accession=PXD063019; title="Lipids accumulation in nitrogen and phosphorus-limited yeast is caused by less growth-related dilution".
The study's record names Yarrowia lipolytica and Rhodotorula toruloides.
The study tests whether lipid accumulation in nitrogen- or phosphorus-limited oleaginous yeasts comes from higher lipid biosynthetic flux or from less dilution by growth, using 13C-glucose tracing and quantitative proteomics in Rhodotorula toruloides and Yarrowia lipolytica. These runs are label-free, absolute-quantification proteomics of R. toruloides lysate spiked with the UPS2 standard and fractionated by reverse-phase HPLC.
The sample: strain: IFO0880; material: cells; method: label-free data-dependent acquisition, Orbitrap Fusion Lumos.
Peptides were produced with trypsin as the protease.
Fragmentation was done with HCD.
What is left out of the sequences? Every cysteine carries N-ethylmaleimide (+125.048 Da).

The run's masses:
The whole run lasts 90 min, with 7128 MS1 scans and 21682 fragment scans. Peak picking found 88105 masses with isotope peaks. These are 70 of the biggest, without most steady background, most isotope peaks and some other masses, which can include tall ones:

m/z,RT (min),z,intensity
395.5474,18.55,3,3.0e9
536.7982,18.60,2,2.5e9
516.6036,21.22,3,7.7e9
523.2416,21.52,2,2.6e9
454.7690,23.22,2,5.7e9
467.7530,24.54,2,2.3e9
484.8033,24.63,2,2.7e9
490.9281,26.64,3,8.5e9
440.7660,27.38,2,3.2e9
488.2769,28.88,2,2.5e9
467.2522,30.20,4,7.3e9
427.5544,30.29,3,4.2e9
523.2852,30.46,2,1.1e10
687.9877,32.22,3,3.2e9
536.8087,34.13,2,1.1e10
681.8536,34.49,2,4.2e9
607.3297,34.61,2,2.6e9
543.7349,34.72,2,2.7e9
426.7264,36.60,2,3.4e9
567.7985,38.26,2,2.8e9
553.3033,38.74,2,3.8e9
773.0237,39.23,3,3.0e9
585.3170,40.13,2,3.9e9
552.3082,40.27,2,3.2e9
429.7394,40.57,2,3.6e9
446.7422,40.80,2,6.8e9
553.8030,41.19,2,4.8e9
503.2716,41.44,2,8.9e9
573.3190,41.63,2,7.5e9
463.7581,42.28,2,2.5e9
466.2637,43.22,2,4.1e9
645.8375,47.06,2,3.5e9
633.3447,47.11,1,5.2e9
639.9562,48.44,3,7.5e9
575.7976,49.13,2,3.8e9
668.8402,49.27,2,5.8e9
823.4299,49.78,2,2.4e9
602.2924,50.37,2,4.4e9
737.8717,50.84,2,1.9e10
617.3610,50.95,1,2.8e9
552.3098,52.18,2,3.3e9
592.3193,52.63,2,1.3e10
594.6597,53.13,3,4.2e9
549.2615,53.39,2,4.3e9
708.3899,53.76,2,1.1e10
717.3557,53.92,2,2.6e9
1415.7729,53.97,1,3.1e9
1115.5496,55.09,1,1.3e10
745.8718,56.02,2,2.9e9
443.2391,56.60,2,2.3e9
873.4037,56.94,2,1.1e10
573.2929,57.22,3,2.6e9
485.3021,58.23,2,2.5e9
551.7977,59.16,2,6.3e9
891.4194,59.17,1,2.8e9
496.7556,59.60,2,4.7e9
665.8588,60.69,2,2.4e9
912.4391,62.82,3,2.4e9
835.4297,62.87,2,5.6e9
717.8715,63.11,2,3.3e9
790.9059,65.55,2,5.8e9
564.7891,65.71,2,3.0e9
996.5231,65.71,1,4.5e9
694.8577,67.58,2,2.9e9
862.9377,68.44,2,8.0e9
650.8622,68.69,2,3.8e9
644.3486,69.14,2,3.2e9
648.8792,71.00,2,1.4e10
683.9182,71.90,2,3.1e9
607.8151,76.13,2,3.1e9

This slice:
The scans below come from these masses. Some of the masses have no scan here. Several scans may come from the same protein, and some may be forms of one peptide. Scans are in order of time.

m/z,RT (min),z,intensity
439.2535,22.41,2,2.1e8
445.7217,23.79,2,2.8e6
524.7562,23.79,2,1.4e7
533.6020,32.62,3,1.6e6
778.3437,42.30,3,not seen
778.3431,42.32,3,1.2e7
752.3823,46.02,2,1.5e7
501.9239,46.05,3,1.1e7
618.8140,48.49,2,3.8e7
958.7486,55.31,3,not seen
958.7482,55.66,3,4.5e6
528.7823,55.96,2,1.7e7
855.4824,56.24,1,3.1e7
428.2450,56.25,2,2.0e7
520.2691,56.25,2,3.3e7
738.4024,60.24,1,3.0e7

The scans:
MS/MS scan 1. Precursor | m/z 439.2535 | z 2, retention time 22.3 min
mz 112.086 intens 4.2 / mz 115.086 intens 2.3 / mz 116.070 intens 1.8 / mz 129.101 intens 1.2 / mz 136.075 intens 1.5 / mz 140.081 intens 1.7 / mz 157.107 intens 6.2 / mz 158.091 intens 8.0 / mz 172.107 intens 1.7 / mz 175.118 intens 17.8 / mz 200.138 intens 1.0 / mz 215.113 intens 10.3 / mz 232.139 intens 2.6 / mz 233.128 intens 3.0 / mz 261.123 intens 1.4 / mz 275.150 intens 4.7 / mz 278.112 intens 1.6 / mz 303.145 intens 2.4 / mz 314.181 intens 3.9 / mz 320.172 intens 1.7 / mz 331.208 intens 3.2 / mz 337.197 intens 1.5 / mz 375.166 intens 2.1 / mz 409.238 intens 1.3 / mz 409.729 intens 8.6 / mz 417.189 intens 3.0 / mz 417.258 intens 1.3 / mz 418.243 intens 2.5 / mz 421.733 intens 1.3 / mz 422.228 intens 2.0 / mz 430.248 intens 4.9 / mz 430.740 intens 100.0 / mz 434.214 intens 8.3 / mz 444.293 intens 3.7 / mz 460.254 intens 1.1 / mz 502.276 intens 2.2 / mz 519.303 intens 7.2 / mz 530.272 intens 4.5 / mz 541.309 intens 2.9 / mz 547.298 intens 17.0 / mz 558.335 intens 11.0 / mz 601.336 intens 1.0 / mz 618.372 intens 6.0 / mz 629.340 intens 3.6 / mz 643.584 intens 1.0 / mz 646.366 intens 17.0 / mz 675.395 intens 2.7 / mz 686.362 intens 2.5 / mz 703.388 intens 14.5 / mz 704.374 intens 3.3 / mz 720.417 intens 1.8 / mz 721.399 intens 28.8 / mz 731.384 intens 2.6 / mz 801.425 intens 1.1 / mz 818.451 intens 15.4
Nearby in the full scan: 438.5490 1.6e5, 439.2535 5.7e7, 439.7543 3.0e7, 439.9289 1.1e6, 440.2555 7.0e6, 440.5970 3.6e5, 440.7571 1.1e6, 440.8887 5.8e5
Peak labels: y1 at 175.118 | y2 at 232.139 | y3 at 331.208 | y4 at 444.293 | y5 at 558.335 | y6 at 721.399 | b2 at 320.172 | b3 at 434.214 | b4 at 547.298 | b5 at 646.366 | b6 at 703.388 | y1-H2O at 157.107 | y1-NH3 at 158.091 | y2-NH3 at 215.113 | y3-NH3 at 314.181 | y5-NH3 at 541.309 | y6-NH3 at 704.374 | b2-NH3 at 303.145 | b3-NH3 at 417.189 | b4-NH3 at 530.272 | b5-NH3 at 629.340 | b6-NH3 at 686.362 | a4 at 519.303 | a5 at 618.372 | a6 at 675.395 | p-H2O++ at 430.248 | p-NH3++ at 430.740 | int YN at 278.112 | imm. R-NH3 at 112.086 | imm. Y at 136.075
Call: RYNIVGR 0.99

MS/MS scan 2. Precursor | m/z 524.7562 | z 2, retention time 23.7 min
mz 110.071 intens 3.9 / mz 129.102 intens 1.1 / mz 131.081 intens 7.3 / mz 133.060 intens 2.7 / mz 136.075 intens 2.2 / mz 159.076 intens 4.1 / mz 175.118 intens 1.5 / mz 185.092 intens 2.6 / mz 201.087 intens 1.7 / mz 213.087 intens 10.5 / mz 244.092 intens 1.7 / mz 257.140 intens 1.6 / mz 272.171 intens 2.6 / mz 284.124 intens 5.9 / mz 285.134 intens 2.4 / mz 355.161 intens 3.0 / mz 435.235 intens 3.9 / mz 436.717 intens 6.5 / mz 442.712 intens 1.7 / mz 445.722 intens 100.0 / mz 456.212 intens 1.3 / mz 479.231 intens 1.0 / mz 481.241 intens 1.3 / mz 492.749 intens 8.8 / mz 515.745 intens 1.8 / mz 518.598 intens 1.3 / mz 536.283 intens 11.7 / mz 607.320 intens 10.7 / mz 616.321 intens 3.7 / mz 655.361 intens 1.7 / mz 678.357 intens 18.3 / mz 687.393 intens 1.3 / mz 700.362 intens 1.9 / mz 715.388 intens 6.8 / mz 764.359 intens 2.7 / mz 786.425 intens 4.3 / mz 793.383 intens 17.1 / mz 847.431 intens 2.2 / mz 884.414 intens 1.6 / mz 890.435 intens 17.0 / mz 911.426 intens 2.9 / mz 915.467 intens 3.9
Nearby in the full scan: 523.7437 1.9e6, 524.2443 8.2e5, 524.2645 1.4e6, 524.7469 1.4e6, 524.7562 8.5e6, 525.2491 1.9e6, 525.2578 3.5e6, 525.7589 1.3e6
Peak labels: y1 at 175.118 | y2 at 272.171 | y3 at 435.235 | y4 at 536.283 | y5 at 607.320 | y6 at 678.357 | y7 at 793.383 | y8 at 890.435 | y8++ at 445.722 | y9++ at 481.241 | b2 at 159.076 | y8-H2O++ at 436.717 | a2 at 131.081 | int PD-CO at 185.092 | int PD at 213.087 | int APD at 284.124 | int APDA at 355.161 | int PDAAT at 456.212 | imm. Y at 136.075
Call: SAPDAATYPR 0.99

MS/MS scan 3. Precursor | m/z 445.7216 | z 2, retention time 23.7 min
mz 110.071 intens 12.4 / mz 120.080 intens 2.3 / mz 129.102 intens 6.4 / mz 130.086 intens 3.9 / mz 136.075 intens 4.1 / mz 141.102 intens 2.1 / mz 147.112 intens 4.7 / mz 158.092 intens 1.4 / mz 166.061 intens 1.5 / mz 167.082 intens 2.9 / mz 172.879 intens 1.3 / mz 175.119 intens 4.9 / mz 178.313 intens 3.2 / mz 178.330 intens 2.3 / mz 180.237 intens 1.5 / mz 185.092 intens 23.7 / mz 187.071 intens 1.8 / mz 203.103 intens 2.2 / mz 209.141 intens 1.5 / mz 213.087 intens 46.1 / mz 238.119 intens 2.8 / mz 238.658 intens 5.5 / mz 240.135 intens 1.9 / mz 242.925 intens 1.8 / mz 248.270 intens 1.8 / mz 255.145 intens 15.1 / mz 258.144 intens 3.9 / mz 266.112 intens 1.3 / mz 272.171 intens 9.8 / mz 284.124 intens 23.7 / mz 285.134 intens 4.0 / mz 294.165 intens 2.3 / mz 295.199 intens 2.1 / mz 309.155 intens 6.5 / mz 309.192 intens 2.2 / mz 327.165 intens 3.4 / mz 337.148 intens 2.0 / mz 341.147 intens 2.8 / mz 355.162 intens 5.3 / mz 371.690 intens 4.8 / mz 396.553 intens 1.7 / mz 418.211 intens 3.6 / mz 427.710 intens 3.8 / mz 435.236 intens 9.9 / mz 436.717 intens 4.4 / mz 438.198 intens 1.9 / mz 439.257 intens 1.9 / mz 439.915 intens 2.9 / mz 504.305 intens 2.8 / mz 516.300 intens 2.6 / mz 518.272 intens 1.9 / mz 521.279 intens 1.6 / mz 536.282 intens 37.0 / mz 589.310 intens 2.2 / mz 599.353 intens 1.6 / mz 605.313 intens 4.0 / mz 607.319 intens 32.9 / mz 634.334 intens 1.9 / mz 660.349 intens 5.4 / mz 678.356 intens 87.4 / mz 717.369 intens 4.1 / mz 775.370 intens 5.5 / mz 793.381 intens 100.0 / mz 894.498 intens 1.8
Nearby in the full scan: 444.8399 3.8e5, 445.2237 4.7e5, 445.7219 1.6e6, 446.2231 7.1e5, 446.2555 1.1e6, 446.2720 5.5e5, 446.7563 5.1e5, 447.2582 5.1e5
Against scan 2, the neutral mass is about 158.07 Da lighter. The two peak together, so the shorter may have broken off the longer in the ion source. Recurring here: that scan's y1, y2, y3, y4, y5, y6 and y7.
Peak labels: y1 at 175.119 | y2 at 272.171 | y3 at 435.236 | y4 at 536.282 | y5 at 607.319 | y6 at 678.356 | y7 at 793.381 | b2 at 213.087 | b3 at 284.124 | b4 at 355.162 | y1-NH3 at 158.092 | y2-NH3 at 255.145 | y3-NH3 at 418.211 | y4-H2O at 518.272 | y5-H2O at 589.310 | y6-H2O at 660.349 | y7-H2O at 775.370 | b3-H2O at 266.112 | b4-H2O at 337.148 | b5-H2O at 438.198 | a2 at 185.092 | a4 at 327.165 | p-H2O++ at 436.717 | int DA at 187.071 | imm. Y at 136.075
Call: PDAATYPR 0.99

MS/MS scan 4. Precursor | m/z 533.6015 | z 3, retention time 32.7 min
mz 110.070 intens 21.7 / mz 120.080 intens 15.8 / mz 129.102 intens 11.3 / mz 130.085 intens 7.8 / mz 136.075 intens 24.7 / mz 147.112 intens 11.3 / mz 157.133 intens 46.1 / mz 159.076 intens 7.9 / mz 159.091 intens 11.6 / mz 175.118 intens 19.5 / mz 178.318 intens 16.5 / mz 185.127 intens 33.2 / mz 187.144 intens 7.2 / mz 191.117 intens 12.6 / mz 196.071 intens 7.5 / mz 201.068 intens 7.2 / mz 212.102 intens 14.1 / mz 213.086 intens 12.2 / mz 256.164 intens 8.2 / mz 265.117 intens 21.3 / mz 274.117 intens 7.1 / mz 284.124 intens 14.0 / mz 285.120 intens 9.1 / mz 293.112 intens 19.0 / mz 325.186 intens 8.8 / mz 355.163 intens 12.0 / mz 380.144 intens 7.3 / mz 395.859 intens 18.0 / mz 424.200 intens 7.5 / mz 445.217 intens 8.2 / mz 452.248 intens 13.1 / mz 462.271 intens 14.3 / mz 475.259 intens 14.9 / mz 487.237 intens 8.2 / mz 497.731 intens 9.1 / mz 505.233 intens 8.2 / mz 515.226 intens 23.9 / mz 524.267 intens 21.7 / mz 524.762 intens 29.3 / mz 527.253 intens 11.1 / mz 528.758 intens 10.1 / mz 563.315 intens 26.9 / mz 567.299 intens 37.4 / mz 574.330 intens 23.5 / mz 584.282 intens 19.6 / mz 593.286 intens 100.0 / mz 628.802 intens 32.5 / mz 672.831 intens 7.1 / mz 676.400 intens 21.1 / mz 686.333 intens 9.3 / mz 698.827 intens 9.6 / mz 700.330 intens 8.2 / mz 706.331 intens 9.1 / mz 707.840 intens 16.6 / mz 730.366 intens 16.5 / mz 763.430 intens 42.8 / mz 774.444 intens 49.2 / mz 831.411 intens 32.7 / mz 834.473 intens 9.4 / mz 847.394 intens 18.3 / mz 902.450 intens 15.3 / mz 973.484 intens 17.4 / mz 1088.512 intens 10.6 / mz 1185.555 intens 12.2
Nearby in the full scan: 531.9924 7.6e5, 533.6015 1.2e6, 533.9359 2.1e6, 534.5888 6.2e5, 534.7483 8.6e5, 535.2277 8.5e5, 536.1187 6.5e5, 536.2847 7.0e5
Peak labels: y1 at 175.118 | y5 at 567.299 | y6 at 730.366 | y7 at 831.411 | y8 at 902.450 | y9 at 973.484 | y9++ at 487.237 | y10 at 1088.512 | y11 at 1185.555 | y11++ at 593.286 | y12++ at 628.802 | y14++ at 707.840 | b2 at 185.127 | b3 at 256.164 | y11-H2O++ at 584.282 | y14-H2O++ at 698.827 | b4-H2O at 325.186 | a2 at 157.133 | int AS at 159.076 | int PD at 213.086 | int TY at 265.117 | int APD at 284.124 | int APDA at 355.163 | imm. H at 110.070 | imm. Y at 136.075
Call: ALASAPDAATYPHSAR 0.99

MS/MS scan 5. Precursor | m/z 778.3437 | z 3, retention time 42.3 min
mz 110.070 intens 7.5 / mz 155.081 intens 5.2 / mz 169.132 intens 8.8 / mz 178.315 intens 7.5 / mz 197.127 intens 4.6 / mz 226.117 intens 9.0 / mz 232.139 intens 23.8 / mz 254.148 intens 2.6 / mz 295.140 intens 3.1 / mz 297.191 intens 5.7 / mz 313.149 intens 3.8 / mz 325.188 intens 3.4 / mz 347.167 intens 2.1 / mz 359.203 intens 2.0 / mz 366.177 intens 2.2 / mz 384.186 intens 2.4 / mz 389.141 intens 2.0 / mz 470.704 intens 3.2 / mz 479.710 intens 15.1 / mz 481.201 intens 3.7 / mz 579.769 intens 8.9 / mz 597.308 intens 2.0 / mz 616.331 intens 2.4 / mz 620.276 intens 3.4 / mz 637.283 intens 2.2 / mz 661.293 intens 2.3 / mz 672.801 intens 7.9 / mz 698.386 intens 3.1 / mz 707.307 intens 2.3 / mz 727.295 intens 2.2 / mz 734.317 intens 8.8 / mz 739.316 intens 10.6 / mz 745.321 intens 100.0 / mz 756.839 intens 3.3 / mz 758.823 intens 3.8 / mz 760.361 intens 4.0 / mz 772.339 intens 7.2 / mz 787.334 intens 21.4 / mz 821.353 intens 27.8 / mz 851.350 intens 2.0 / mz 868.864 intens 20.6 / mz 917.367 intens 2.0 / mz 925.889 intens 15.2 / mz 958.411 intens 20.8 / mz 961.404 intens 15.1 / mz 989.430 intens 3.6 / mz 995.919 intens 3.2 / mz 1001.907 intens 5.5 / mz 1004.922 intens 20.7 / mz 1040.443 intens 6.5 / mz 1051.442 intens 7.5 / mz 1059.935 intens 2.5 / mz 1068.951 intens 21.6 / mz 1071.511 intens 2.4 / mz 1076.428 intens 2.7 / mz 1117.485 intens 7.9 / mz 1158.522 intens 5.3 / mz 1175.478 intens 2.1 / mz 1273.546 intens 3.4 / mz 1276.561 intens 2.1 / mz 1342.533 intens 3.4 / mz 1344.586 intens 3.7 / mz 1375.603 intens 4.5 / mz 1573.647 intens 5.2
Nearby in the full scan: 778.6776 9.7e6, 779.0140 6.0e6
Peak labels: y2 at 232.139 | y3 at 347.167 | y5 at 620.276 | y6 at 734.317 | y7 at 821.353 | y8 at 958.411 | y8++ at 479.710 | y9 at 1071.511 | y10 at 1158.522 | y10++ at 579.769 | y11 at 1273.546 | y11++ at 637.283 | y12 at 1344.586 | y12++ at 672.801 | y14++ at 758.823 | y15 at 1573.647 | y15++ at 787.334 | y16++ at 868.864 | y17++ at 925.889 | y18++ at 961.404 | y19++ at 1004.922 | y20++ at 1040.443 | y21++ at 1068.951 | y22++ at 1117.485 | y22+++ at 745.321 | b2 at 197.127 | b3 at 254.148 | b4 at 325.188 | b7 at 597.308 | b8 at 760.361 | b11 at 989.430 | b13 at 1175.478 | b15 at 1375.603 | b16++ at 756.839 | b21++ at 1051.442 | y8-H2O++ at 470.704 | y17-NH3++ at 917.367 | y19-H2O++ at 995.919 | y21-H2O++ at 1059.935 | a2 at 169.132 | a4 at 297.191 | p-H2O+++ at 772.339 | int PG at 155.081 | int PGA at 226.117 | int PGAS at 313.149 | int PGASA at 384.186 | imm. H at 110.070
Call: VPGASANYGGDADSLHSNSWDGR 0.99

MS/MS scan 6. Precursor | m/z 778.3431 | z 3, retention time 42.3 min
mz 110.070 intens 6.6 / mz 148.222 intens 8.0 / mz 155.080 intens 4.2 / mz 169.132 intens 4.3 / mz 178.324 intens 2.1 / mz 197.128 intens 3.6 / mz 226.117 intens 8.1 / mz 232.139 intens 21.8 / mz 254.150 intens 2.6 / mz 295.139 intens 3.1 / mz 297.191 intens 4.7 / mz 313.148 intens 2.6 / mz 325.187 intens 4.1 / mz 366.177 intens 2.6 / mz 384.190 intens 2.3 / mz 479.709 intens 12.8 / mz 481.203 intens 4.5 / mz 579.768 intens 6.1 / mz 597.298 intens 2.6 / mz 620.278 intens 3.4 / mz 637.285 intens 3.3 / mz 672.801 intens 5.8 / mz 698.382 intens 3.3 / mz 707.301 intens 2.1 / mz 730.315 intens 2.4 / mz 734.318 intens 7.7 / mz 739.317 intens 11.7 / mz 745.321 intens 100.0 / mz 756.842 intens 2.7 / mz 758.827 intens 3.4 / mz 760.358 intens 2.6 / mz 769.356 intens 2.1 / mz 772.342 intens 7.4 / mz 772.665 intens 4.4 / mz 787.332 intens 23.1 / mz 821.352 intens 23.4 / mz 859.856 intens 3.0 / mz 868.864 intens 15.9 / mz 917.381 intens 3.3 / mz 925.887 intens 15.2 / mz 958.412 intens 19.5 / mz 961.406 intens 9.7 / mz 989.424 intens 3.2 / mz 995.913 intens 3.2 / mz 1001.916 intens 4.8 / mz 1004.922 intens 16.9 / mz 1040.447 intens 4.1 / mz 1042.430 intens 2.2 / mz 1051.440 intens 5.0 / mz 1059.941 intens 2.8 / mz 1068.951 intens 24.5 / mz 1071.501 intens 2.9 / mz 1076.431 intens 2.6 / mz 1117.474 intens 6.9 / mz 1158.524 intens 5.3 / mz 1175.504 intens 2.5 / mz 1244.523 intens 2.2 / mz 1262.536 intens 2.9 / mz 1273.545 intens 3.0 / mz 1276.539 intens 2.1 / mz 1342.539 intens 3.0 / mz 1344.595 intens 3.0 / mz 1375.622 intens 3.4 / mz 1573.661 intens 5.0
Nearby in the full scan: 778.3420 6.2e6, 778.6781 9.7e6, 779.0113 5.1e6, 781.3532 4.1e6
Same precursor as scan 5 and at about the same time. Shared peaks include scan 5's y16++, y17++, y18++, y19++, y20++, y21++, y22++ and y22+++.
Peak labels: y2 at 232.139 | y5 at 620.278 | y6 at 734.318 | y7 at 821.352 | y8 at 958.412 | y8++ at 479.709 | y9 at 1071.501 | y10 at 1158.524 | y10++ at 579.768 | y11 at 1273.545 | y11++ at 637.285 | y12 at 1344.595 | y12++ at 672.801 | y13++ at 730.315 | y14++ at 758.827 | y15 at 1573.661 | y15++ at 787.332 | y16++ at 868.864 | y17++ at 925.887 | y18++ at 961.406 | y19++ at 1004.922 | y20++ at 1040.447 | y21++ at 1068.951 | y22++ at 1117.474 | y22+++ at 745.321 | b2 at 197.128 | b3 at 254.150 | b4 at 325.187 | b7 at 597.298 | b8 at 760.358 | b11 at 989.424 | b13 at 1175.504 | b14 at 1262.536 | b15 at 1375.622 | b16++ at 756.842 | b21++ at 1051.440 | y16-H2O++ at 859.856 | y17-NH3++ at 917.381 | y19-H2O++ at 995.913 | y21-H2O++ at 1059.941 | b14-H2O at 1244.523 | b21-H2O++ at 1042.430 | a2 at 169.132 | a4 at 297.191 | p-H2O+++ at 772.342 | p-NH3+++ at 772.665 | int PG at 155.080 | int PGA at 226.117 | int PGAS at 313.148 | int PGASA at 384.190 | imm. H at 110.070
Call: VPGASANYGGDADSLHSNSWDGR 0.99

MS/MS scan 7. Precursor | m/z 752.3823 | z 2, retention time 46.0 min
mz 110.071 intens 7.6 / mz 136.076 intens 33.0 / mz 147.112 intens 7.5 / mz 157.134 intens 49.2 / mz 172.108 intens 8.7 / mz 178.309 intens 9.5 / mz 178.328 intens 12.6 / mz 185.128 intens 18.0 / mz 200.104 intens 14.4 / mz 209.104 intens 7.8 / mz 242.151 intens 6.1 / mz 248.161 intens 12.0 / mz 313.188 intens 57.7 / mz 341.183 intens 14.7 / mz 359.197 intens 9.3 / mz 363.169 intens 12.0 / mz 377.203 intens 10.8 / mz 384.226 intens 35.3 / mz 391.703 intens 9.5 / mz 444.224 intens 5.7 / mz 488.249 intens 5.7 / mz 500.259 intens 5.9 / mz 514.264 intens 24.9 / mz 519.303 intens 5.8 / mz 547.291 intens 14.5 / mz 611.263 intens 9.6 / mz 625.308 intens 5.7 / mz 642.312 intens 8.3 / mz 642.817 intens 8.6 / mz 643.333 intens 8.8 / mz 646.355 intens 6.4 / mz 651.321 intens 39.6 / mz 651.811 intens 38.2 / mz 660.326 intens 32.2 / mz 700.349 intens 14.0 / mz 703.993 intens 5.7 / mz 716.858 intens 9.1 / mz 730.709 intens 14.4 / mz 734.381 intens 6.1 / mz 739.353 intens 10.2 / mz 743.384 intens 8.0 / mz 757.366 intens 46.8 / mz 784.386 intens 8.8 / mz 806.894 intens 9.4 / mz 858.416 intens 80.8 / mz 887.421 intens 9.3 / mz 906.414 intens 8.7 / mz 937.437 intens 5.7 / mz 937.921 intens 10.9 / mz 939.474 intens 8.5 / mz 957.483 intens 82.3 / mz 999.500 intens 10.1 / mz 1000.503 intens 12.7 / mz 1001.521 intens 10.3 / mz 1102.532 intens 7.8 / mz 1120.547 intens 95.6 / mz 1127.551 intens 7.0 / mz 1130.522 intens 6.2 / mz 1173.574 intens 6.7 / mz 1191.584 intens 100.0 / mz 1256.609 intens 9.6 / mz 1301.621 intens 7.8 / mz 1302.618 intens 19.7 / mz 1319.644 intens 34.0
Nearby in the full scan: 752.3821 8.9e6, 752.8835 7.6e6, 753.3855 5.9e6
Peak labels: y1 at 147.112 | y2 at 248.161 | y3 at 377.203 | y4 at 514.264 | y5 at 700.349 | y6 at 757.366 | y7 at 858.416 | y8 at 957.483 | y9 at 1120.547 | y10 at 1191.584 | y11 at 1319.644 | y11++ at 660.326 | b2 at 185.128 | b3 at 313.188 | b4 at 384.226 | b5 at 547.291 | b6 at 646.355 | b11 at 1256.609 | y3-H2O at 359.197 | y6-H2O at 739.353 | y8-H2O at 939.474 | y9-H2O at 1102.532 | y10-H2O at 1173.574 | y11-H2O at 1301.621 | y11-NH3 at 1302.618 | y11-H2O++ at 651.321 | y11-NH3++ at 651.811 | a2 at 157.134 | p-H2O++ at 743.384 | int QA-CO at 172.108 | int QA at 200.104 | int IQ at 242.151 | int QAY at 363.169 | int VTGW at 444.224 | imm. H at 110.071 | imm. Y at 136.076
Call: AIQAYVTGWHETK 0.99

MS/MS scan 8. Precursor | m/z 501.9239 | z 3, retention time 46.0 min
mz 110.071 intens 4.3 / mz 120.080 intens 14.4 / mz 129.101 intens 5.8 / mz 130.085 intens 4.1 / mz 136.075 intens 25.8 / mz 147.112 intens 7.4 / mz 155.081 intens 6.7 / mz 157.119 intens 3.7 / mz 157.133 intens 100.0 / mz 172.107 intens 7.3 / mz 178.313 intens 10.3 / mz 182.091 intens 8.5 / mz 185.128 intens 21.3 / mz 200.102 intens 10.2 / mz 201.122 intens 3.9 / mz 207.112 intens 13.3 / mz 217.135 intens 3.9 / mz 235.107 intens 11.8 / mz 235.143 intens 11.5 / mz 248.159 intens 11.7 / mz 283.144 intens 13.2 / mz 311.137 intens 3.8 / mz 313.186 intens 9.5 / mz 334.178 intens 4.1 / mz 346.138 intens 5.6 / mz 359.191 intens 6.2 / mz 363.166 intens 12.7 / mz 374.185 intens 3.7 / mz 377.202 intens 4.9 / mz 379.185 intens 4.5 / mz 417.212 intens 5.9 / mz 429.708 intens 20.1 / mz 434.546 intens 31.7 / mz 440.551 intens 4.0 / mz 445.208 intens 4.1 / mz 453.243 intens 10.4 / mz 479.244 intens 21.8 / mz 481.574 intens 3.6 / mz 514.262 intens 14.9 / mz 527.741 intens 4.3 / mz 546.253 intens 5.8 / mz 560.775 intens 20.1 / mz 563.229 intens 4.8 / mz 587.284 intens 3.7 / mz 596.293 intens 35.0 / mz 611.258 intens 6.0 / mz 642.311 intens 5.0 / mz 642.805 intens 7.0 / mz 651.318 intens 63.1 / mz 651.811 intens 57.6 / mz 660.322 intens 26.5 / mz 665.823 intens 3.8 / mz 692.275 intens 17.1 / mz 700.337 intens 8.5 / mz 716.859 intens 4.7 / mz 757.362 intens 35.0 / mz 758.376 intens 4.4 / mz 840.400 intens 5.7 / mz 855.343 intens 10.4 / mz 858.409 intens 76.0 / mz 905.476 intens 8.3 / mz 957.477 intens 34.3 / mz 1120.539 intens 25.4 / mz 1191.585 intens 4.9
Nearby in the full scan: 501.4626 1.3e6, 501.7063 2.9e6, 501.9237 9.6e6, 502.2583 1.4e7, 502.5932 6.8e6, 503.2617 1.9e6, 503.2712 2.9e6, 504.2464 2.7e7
Same neutral mass as scan 7, in a different charge state and at about the same time. Shared peaks include that scan's y4, y5, y6, y7, y8, y9, y10 and y11++.
Peak labels: y1 at 147.112 | y2 at 248.159 | y3 at 377.202 | y4 at 514.262 | y5 at 700.337 | y6 at 757.362 | y6++ at 379.185 | y7 at 858.409 | y7++ at 429.708 | y8 at 957.477 | y8++ at 479.244 | y9 at 1120.539 | y9++ at 560.775 | y10 at 1191.585 | y10++ at 596.293 | y11++ at 660.322 | y11+++ at 440.551 | y12++ at 716.859 | b2 at 185.128 | b3 at 313.186 | y1-H2O at 129.101 | y1-NH3 at 130.085 | y3-H2O at 359.191 | y7-H2O at 840.400 | y10-H2O++ at 587.284 | y11-H2O++ at 651.318 | y11-NH3++ at 651.811 | a2 at 157.133 | int QA-CO at 172.107 | int QA at 200.102 | int VT at 201.122 | int AY-CO at 207.112 | int AY at 235.107 | int AYV at 334.178 | int QAY at 363.166 | imm. H at 110.071 | imm. Y at 136.075
Call: AIQAYVTGWHETK 0.99

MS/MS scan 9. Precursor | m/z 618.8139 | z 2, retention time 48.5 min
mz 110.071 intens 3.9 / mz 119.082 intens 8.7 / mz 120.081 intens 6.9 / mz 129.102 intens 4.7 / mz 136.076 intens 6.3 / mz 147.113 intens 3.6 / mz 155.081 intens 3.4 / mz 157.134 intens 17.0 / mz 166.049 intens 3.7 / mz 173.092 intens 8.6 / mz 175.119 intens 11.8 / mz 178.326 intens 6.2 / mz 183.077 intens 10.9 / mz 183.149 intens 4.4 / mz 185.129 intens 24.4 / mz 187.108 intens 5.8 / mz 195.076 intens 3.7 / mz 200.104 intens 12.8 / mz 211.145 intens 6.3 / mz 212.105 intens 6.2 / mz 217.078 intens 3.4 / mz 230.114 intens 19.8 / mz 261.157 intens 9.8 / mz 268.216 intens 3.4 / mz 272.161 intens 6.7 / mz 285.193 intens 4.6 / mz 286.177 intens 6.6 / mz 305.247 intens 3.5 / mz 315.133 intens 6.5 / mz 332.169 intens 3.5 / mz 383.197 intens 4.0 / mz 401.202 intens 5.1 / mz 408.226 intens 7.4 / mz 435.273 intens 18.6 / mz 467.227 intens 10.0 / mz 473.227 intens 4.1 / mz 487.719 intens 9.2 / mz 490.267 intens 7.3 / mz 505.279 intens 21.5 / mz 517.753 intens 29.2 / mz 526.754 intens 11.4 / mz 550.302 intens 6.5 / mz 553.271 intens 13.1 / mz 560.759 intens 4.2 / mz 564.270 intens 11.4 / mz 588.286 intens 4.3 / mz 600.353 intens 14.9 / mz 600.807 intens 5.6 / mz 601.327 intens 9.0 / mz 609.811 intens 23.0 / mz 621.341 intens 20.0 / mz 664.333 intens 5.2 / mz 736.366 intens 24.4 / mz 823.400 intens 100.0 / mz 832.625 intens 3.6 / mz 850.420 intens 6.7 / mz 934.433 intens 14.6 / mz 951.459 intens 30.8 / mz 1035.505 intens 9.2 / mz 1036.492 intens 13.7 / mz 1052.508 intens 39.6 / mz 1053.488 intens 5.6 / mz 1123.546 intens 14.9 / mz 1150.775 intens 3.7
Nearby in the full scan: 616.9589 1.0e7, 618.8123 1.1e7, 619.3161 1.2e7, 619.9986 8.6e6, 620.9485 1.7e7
Peak labels: y1 at 175.119 | y3 at 435.273 | y4 at 550.302 | y5 at 621.341 | y6 at 736.366 | y7 at 823.400 | y8 at 951.459 | y9 at 1052.508 | y9++ at 526.754 | y10 at 1123.546 | b2 at 185.129 | b3 at 286.177 | y8-NH3 at 934.433 | y8-H2O++ at 467.227 | y9-H2O++ at 517.753 | y10-H2O++ at 553.271 | a2 at 157.134 | p-H2O++ at 609.811 | int AT-H2O at 155.081 | int AT at 173.092 | int TQ-H2O at 212.105 | int TQ at 230.114 | imm. F at 120.081
Call: LATQSDADFLR 0.99

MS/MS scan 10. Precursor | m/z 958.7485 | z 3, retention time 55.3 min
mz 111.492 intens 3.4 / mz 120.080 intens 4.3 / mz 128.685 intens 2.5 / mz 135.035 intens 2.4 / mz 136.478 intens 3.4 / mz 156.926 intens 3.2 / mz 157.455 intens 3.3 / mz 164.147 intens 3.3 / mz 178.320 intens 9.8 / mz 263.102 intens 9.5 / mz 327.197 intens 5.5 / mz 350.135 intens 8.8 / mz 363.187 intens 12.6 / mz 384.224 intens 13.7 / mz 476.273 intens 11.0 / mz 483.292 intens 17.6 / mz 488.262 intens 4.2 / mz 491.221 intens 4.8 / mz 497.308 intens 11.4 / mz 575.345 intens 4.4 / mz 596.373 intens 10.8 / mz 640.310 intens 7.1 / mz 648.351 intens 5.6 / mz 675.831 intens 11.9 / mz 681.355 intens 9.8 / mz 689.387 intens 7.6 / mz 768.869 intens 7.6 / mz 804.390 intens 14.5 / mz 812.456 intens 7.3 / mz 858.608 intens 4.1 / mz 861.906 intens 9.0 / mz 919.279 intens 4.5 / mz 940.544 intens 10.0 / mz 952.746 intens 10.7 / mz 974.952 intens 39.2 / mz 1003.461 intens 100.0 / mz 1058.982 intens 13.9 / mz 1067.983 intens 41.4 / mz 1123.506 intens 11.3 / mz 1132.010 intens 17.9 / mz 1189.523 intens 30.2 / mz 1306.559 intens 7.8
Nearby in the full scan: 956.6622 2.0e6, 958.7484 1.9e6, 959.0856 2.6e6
Peak labels: y13++ at 640.310 | y14++ at 675.831 | y15++ at 768.869 | y16++ at 804.390 | y17++ at 861.906 | y19++ at 974.952 | y20++ at 1003.461 | y21++ at 1067.983 | y22++ at 1132.010 | y23++ at 1189.523 | b2 at 263.102 | b3 at 350.135 | y21-H2O++ at 1058.982 | y22-NH3++ at 1123.506 | p-H2O+++ at 952.746 | imm. F at 120.080
Call: FDSFDQEGPEDAWASSRPANGSAGGYR 0.90

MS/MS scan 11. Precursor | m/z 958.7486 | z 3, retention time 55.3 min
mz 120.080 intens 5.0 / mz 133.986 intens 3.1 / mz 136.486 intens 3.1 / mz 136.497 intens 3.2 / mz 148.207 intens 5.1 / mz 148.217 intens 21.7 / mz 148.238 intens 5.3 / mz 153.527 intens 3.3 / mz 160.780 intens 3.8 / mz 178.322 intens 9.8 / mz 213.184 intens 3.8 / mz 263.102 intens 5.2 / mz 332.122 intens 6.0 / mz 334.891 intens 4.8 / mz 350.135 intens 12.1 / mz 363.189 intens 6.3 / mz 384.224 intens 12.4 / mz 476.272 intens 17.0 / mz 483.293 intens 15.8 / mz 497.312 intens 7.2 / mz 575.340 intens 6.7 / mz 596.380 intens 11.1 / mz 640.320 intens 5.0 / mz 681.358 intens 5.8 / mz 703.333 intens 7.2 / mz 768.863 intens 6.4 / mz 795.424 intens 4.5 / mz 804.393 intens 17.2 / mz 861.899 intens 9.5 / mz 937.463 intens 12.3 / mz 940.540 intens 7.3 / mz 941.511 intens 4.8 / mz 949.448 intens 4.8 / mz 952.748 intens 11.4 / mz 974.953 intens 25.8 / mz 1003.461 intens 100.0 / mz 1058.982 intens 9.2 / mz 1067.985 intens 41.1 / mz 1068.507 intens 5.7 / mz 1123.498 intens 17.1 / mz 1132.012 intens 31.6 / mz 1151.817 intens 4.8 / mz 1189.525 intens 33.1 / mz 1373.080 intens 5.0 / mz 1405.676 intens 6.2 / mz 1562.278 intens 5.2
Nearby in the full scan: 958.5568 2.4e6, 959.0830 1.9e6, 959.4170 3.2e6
Same precursor as scan 10 and at about the same time. The peaks in common include scan 10's y15++, y16++, y17++, y19++, y20++, y21++, y22++ and y23++.
Peak labels: y10 at 949.448 | y13++ at 640.320 | y15++ at 768.863 | y16++ at 804.393 | y17++ at 861.899 | y19++ at 974.953 | y20++ at 1003.461 | y21++ at 1067.985 | y22++ at 1132.012 | y23++ at 1189.525 | b2 at 263.102 | b3 at 350.135 | y21-H2O++ at 1058.982 | y22-NH3++ at 1123.498 | b3-H2O at 332.122 | p-H2O+++ at 952.748 | imm. F at 120.080
Call: FDSFDQEGPEDAWASSRPANGSAGGYR 0.90

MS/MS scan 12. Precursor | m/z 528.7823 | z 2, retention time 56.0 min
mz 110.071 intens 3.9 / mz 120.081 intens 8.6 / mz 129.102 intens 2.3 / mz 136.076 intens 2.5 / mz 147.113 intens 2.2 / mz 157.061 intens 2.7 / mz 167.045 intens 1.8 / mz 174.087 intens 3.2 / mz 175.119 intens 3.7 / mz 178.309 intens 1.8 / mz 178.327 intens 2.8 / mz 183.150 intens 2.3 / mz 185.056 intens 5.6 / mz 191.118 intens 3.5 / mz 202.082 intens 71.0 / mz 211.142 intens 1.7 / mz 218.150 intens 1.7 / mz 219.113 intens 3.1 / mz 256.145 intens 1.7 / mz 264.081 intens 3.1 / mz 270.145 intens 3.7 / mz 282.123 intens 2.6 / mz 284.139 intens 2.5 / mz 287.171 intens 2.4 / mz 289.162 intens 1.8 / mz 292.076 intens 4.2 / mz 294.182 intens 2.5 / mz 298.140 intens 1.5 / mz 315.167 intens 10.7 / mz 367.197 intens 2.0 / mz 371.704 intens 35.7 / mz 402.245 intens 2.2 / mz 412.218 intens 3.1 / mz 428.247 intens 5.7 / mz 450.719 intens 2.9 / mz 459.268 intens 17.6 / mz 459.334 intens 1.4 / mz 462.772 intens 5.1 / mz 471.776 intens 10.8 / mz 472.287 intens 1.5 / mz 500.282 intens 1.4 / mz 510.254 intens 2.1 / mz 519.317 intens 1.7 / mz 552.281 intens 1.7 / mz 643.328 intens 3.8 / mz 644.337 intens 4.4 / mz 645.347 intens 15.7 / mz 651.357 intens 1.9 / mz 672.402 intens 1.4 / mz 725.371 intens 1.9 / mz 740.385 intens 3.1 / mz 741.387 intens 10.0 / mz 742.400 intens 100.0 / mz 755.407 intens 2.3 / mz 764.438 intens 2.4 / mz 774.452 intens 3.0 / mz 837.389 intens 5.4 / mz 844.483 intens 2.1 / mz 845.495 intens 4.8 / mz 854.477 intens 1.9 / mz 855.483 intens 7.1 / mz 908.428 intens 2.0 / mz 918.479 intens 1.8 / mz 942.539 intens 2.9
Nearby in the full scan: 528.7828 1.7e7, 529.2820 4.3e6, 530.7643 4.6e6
Peak labels: y1 at 175.119 | y2 at 289.162 | y3 at 402.245 | y4 at 459.268 | y5 at 645.347 | y6 at 742.400 | y6++ at 371.704 | y7 at 855.483 | y7++ at 428.247 | b2 at 202.082 | b3 at 315.167 | b4 at 412.218 | y6-NH3 at 725.371 | b2-NH3 at 185.056 | b3-NH3 at 298.140 | a2 at 174.087 | a3 at 287.171 | int LP-CO at 183.150 | int LP at 211.142 | int PW-CO at 256.145 | int PW at 284.139
Call: SNLPWGLNR 0.99

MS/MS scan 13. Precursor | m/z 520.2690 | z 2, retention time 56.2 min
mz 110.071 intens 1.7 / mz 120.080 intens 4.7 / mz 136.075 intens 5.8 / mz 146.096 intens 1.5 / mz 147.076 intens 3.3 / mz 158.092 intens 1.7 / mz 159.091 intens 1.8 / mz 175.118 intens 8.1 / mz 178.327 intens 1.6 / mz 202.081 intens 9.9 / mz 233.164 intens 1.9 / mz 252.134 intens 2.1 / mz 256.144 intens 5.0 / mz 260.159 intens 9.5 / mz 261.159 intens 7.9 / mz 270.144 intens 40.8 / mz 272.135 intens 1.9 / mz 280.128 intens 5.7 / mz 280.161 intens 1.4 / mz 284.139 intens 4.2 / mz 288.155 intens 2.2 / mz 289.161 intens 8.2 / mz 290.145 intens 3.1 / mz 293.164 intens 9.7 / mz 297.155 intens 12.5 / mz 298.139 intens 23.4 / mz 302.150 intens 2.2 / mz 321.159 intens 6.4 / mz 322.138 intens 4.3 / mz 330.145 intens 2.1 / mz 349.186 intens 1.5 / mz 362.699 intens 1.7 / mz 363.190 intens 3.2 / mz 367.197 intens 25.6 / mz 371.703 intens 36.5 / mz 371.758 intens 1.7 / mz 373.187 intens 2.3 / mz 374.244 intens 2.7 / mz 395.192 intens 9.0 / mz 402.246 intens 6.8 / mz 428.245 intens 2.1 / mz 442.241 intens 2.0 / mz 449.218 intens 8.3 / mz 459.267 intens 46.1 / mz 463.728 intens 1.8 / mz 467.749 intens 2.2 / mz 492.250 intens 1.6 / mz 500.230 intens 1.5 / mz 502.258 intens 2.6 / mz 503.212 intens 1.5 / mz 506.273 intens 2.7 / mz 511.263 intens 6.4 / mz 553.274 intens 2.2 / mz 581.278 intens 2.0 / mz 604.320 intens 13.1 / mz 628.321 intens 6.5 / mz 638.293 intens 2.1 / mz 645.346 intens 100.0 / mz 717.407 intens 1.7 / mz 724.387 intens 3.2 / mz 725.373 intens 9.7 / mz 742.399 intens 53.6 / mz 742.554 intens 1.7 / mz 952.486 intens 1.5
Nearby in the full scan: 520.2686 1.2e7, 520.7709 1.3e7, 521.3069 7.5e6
Relative to scan 12, this peptide measures about 17.03 Da lighter. The peaks in common include that scan's y1, y2, y3, y4, y5, y6, y6++ and y7++. Shifted by that mass: that scan's b3 to 298.139, b4 to 395.192.
Peak labels: y1 at 175.118 | y2 at 289.161 | y3 at 402.246 | y4 at 459.267 | y5 at 645.346 | y6 at 742.399 | y6++ at 371.703 | y7++ at 428.245 | b3 at 298.139 | b4 at 395.192 | b6 at 638.293 | y1-NH3 at 158.092 | y2-NH3 at 272.135 | y4-NH3 at 442.241 | y5-NH3 at 628.321 | y6-NH3 at 725.373 | y6-NH3++ at 363.190 | b3-H2O at 280.128 | a3 at 270.144 | a4 at 367.197 | p-H2O++ at 511.263 | int PW-CO at 256.144 | int PW at 284.139 | imm. W at 159.091
Call: SN(-nh3)LPWGLNR 0.70

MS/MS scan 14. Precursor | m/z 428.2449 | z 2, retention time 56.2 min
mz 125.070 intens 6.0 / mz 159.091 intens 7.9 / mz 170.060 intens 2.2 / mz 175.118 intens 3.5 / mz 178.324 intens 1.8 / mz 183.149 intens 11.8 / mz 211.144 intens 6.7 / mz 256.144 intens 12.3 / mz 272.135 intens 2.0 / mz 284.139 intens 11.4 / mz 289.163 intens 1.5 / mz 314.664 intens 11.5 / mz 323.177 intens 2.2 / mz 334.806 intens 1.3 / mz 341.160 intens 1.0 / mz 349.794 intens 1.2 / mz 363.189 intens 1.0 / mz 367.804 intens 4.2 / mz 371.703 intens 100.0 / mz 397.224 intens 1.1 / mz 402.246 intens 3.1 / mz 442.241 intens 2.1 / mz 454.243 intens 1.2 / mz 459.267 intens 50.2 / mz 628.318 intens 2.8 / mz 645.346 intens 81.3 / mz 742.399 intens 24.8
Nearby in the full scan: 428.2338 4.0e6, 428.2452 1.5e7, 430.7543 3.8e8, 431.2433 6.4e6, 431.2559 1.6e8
Compared with scan 12, the neutral mass is about 201.07 Da lighter. Recurring here: that scan's y1, y2, y3, y4, y5, y6 and y6++. Moved by the same mass: that scan's b4 to 211.144 (b2 here).
Peak labels: y1 at 175.118 | y2 at 289.163 | y3 at 402.246 | y4 at 459.267 | y5 at 645.346 | y5++ at 323.177 | y6 at 742.399 | y6++ at 371.703 | b2 at 211.144 | b3 at 397.224 | b4 at 454.243 | y2-NH3 at 272.135 | y4-NH3 at 442.241 | y5-NH3 at 628.318 | y5-NH3++ at 314.664 | y6-NH3++ at 363.189 | a2 at 183.149 | int PW-CO at 256.144 | int PW at 284.139 | int PWG at 341.160 | imm. W at 159.091
Call: LPWGLNR 0.99

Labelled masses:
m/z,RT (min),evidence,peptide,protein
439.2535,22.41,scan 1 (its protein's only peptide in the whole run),RYNIVGR,Cytochrome b5 heme-binding domain-containing protein (A0A0K3CRC4) (rests on one peptide)
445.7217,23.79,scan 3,PDAATYPR,Elongation factor 1-beta (A0A0K3CLT6)
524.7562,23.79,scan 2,SAPDAATYPR,Elongation factor 1-beta (A0A0K3CLT6)
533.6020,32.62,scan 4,ALASAPDAATYPHSAR,a variant or close relative of Elongation factor 1-beta (A0A0K3CLT6)
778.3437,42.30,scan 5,VPGASANYGGDADSLHSNSWDGR,Uncharacterized protein (A0A2T0A763)
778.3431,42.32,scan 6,VPGASANYGGDADSLHSNSWDGR,Uncharacterized protein (A0A2T0A763)
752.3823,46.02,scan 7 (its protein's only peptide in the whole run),AIQAYVTGWHETK,BY PROTMAP: gi|472584962|gb|EMS22537.1| Bestrophin/UPF0187 family protein [Rhodosporidium toruloides NP11] gi|647400902|emb|CDR46757.1| RHTO0S13e01112g1_1 [Rhodosporidium toruloides] (A0A0K3CR88) (rests on one peptide)
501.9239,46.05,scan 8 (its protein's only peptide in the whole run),AIQAYVTGWHETK,BY PROTMAP: gi|472584962|gb|EMS22537.1| Bestrophin/UPF0187 family protein [Rhodosporidium toruloides NP11] gi|647400902|emb|CDR46757.1| RHTO0S13e01112g1_1 [Rhodosporidium toruloides] (A0A0K3CR88) (rests on one peptide)
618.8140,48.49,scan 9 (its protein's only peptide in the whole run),LATQSDADFLR,RHTO0S19e03180g1_1 (A0A061BNR7) (rests on one peptide)
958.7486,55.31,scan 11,FDSFDQEGPEDAWASSRPANGSAGGYR,Uncharacterized protein (A0A2T0A763)
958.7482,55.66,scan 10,FDSFDQEGPEDAWASSRPANGSAGGYR,Uncharacterized protein (A0A2T0A763)
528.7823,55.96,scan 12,SNLPWGLNR,60S ribosomal protein L36 (A0A061B474)
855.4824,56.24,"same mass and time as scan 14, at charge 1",LPWGLNR,60S ribosomal protein L36 (A0A061B474)
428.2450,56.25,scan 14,LPWGLNR,60S ribosomal protein L36 (A0A061B474)
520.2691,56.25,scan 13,SN(-nh3)LPWGLNR (uncertain),"60S ribosomal protein L36 (A0A061B474), if the peptide is right"
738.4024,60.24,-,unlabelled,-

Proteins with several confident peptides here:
- Scans 2, 3 and 4: 3 peptides of Elongation factor 1-beta (FGENESH: predicted gene_11.260, A0A0K3CLT6) or of its close relatives.
- Scans 5, 6, 10 and 11: 2 peptides of Uncharacterized protein (AAT19DRAFT_15428, A0A2T0A763). These scans cover residues 117-139 and 283-309 of its 336 residues.
- Scans 12 and 14: 2 peptides of 60S ribosomal protein L36 (FGENESH: predicted gene_11.77, A0A061B474). These scans cover residues 5-13 of its 102 residues. Scan 13 may belong here too.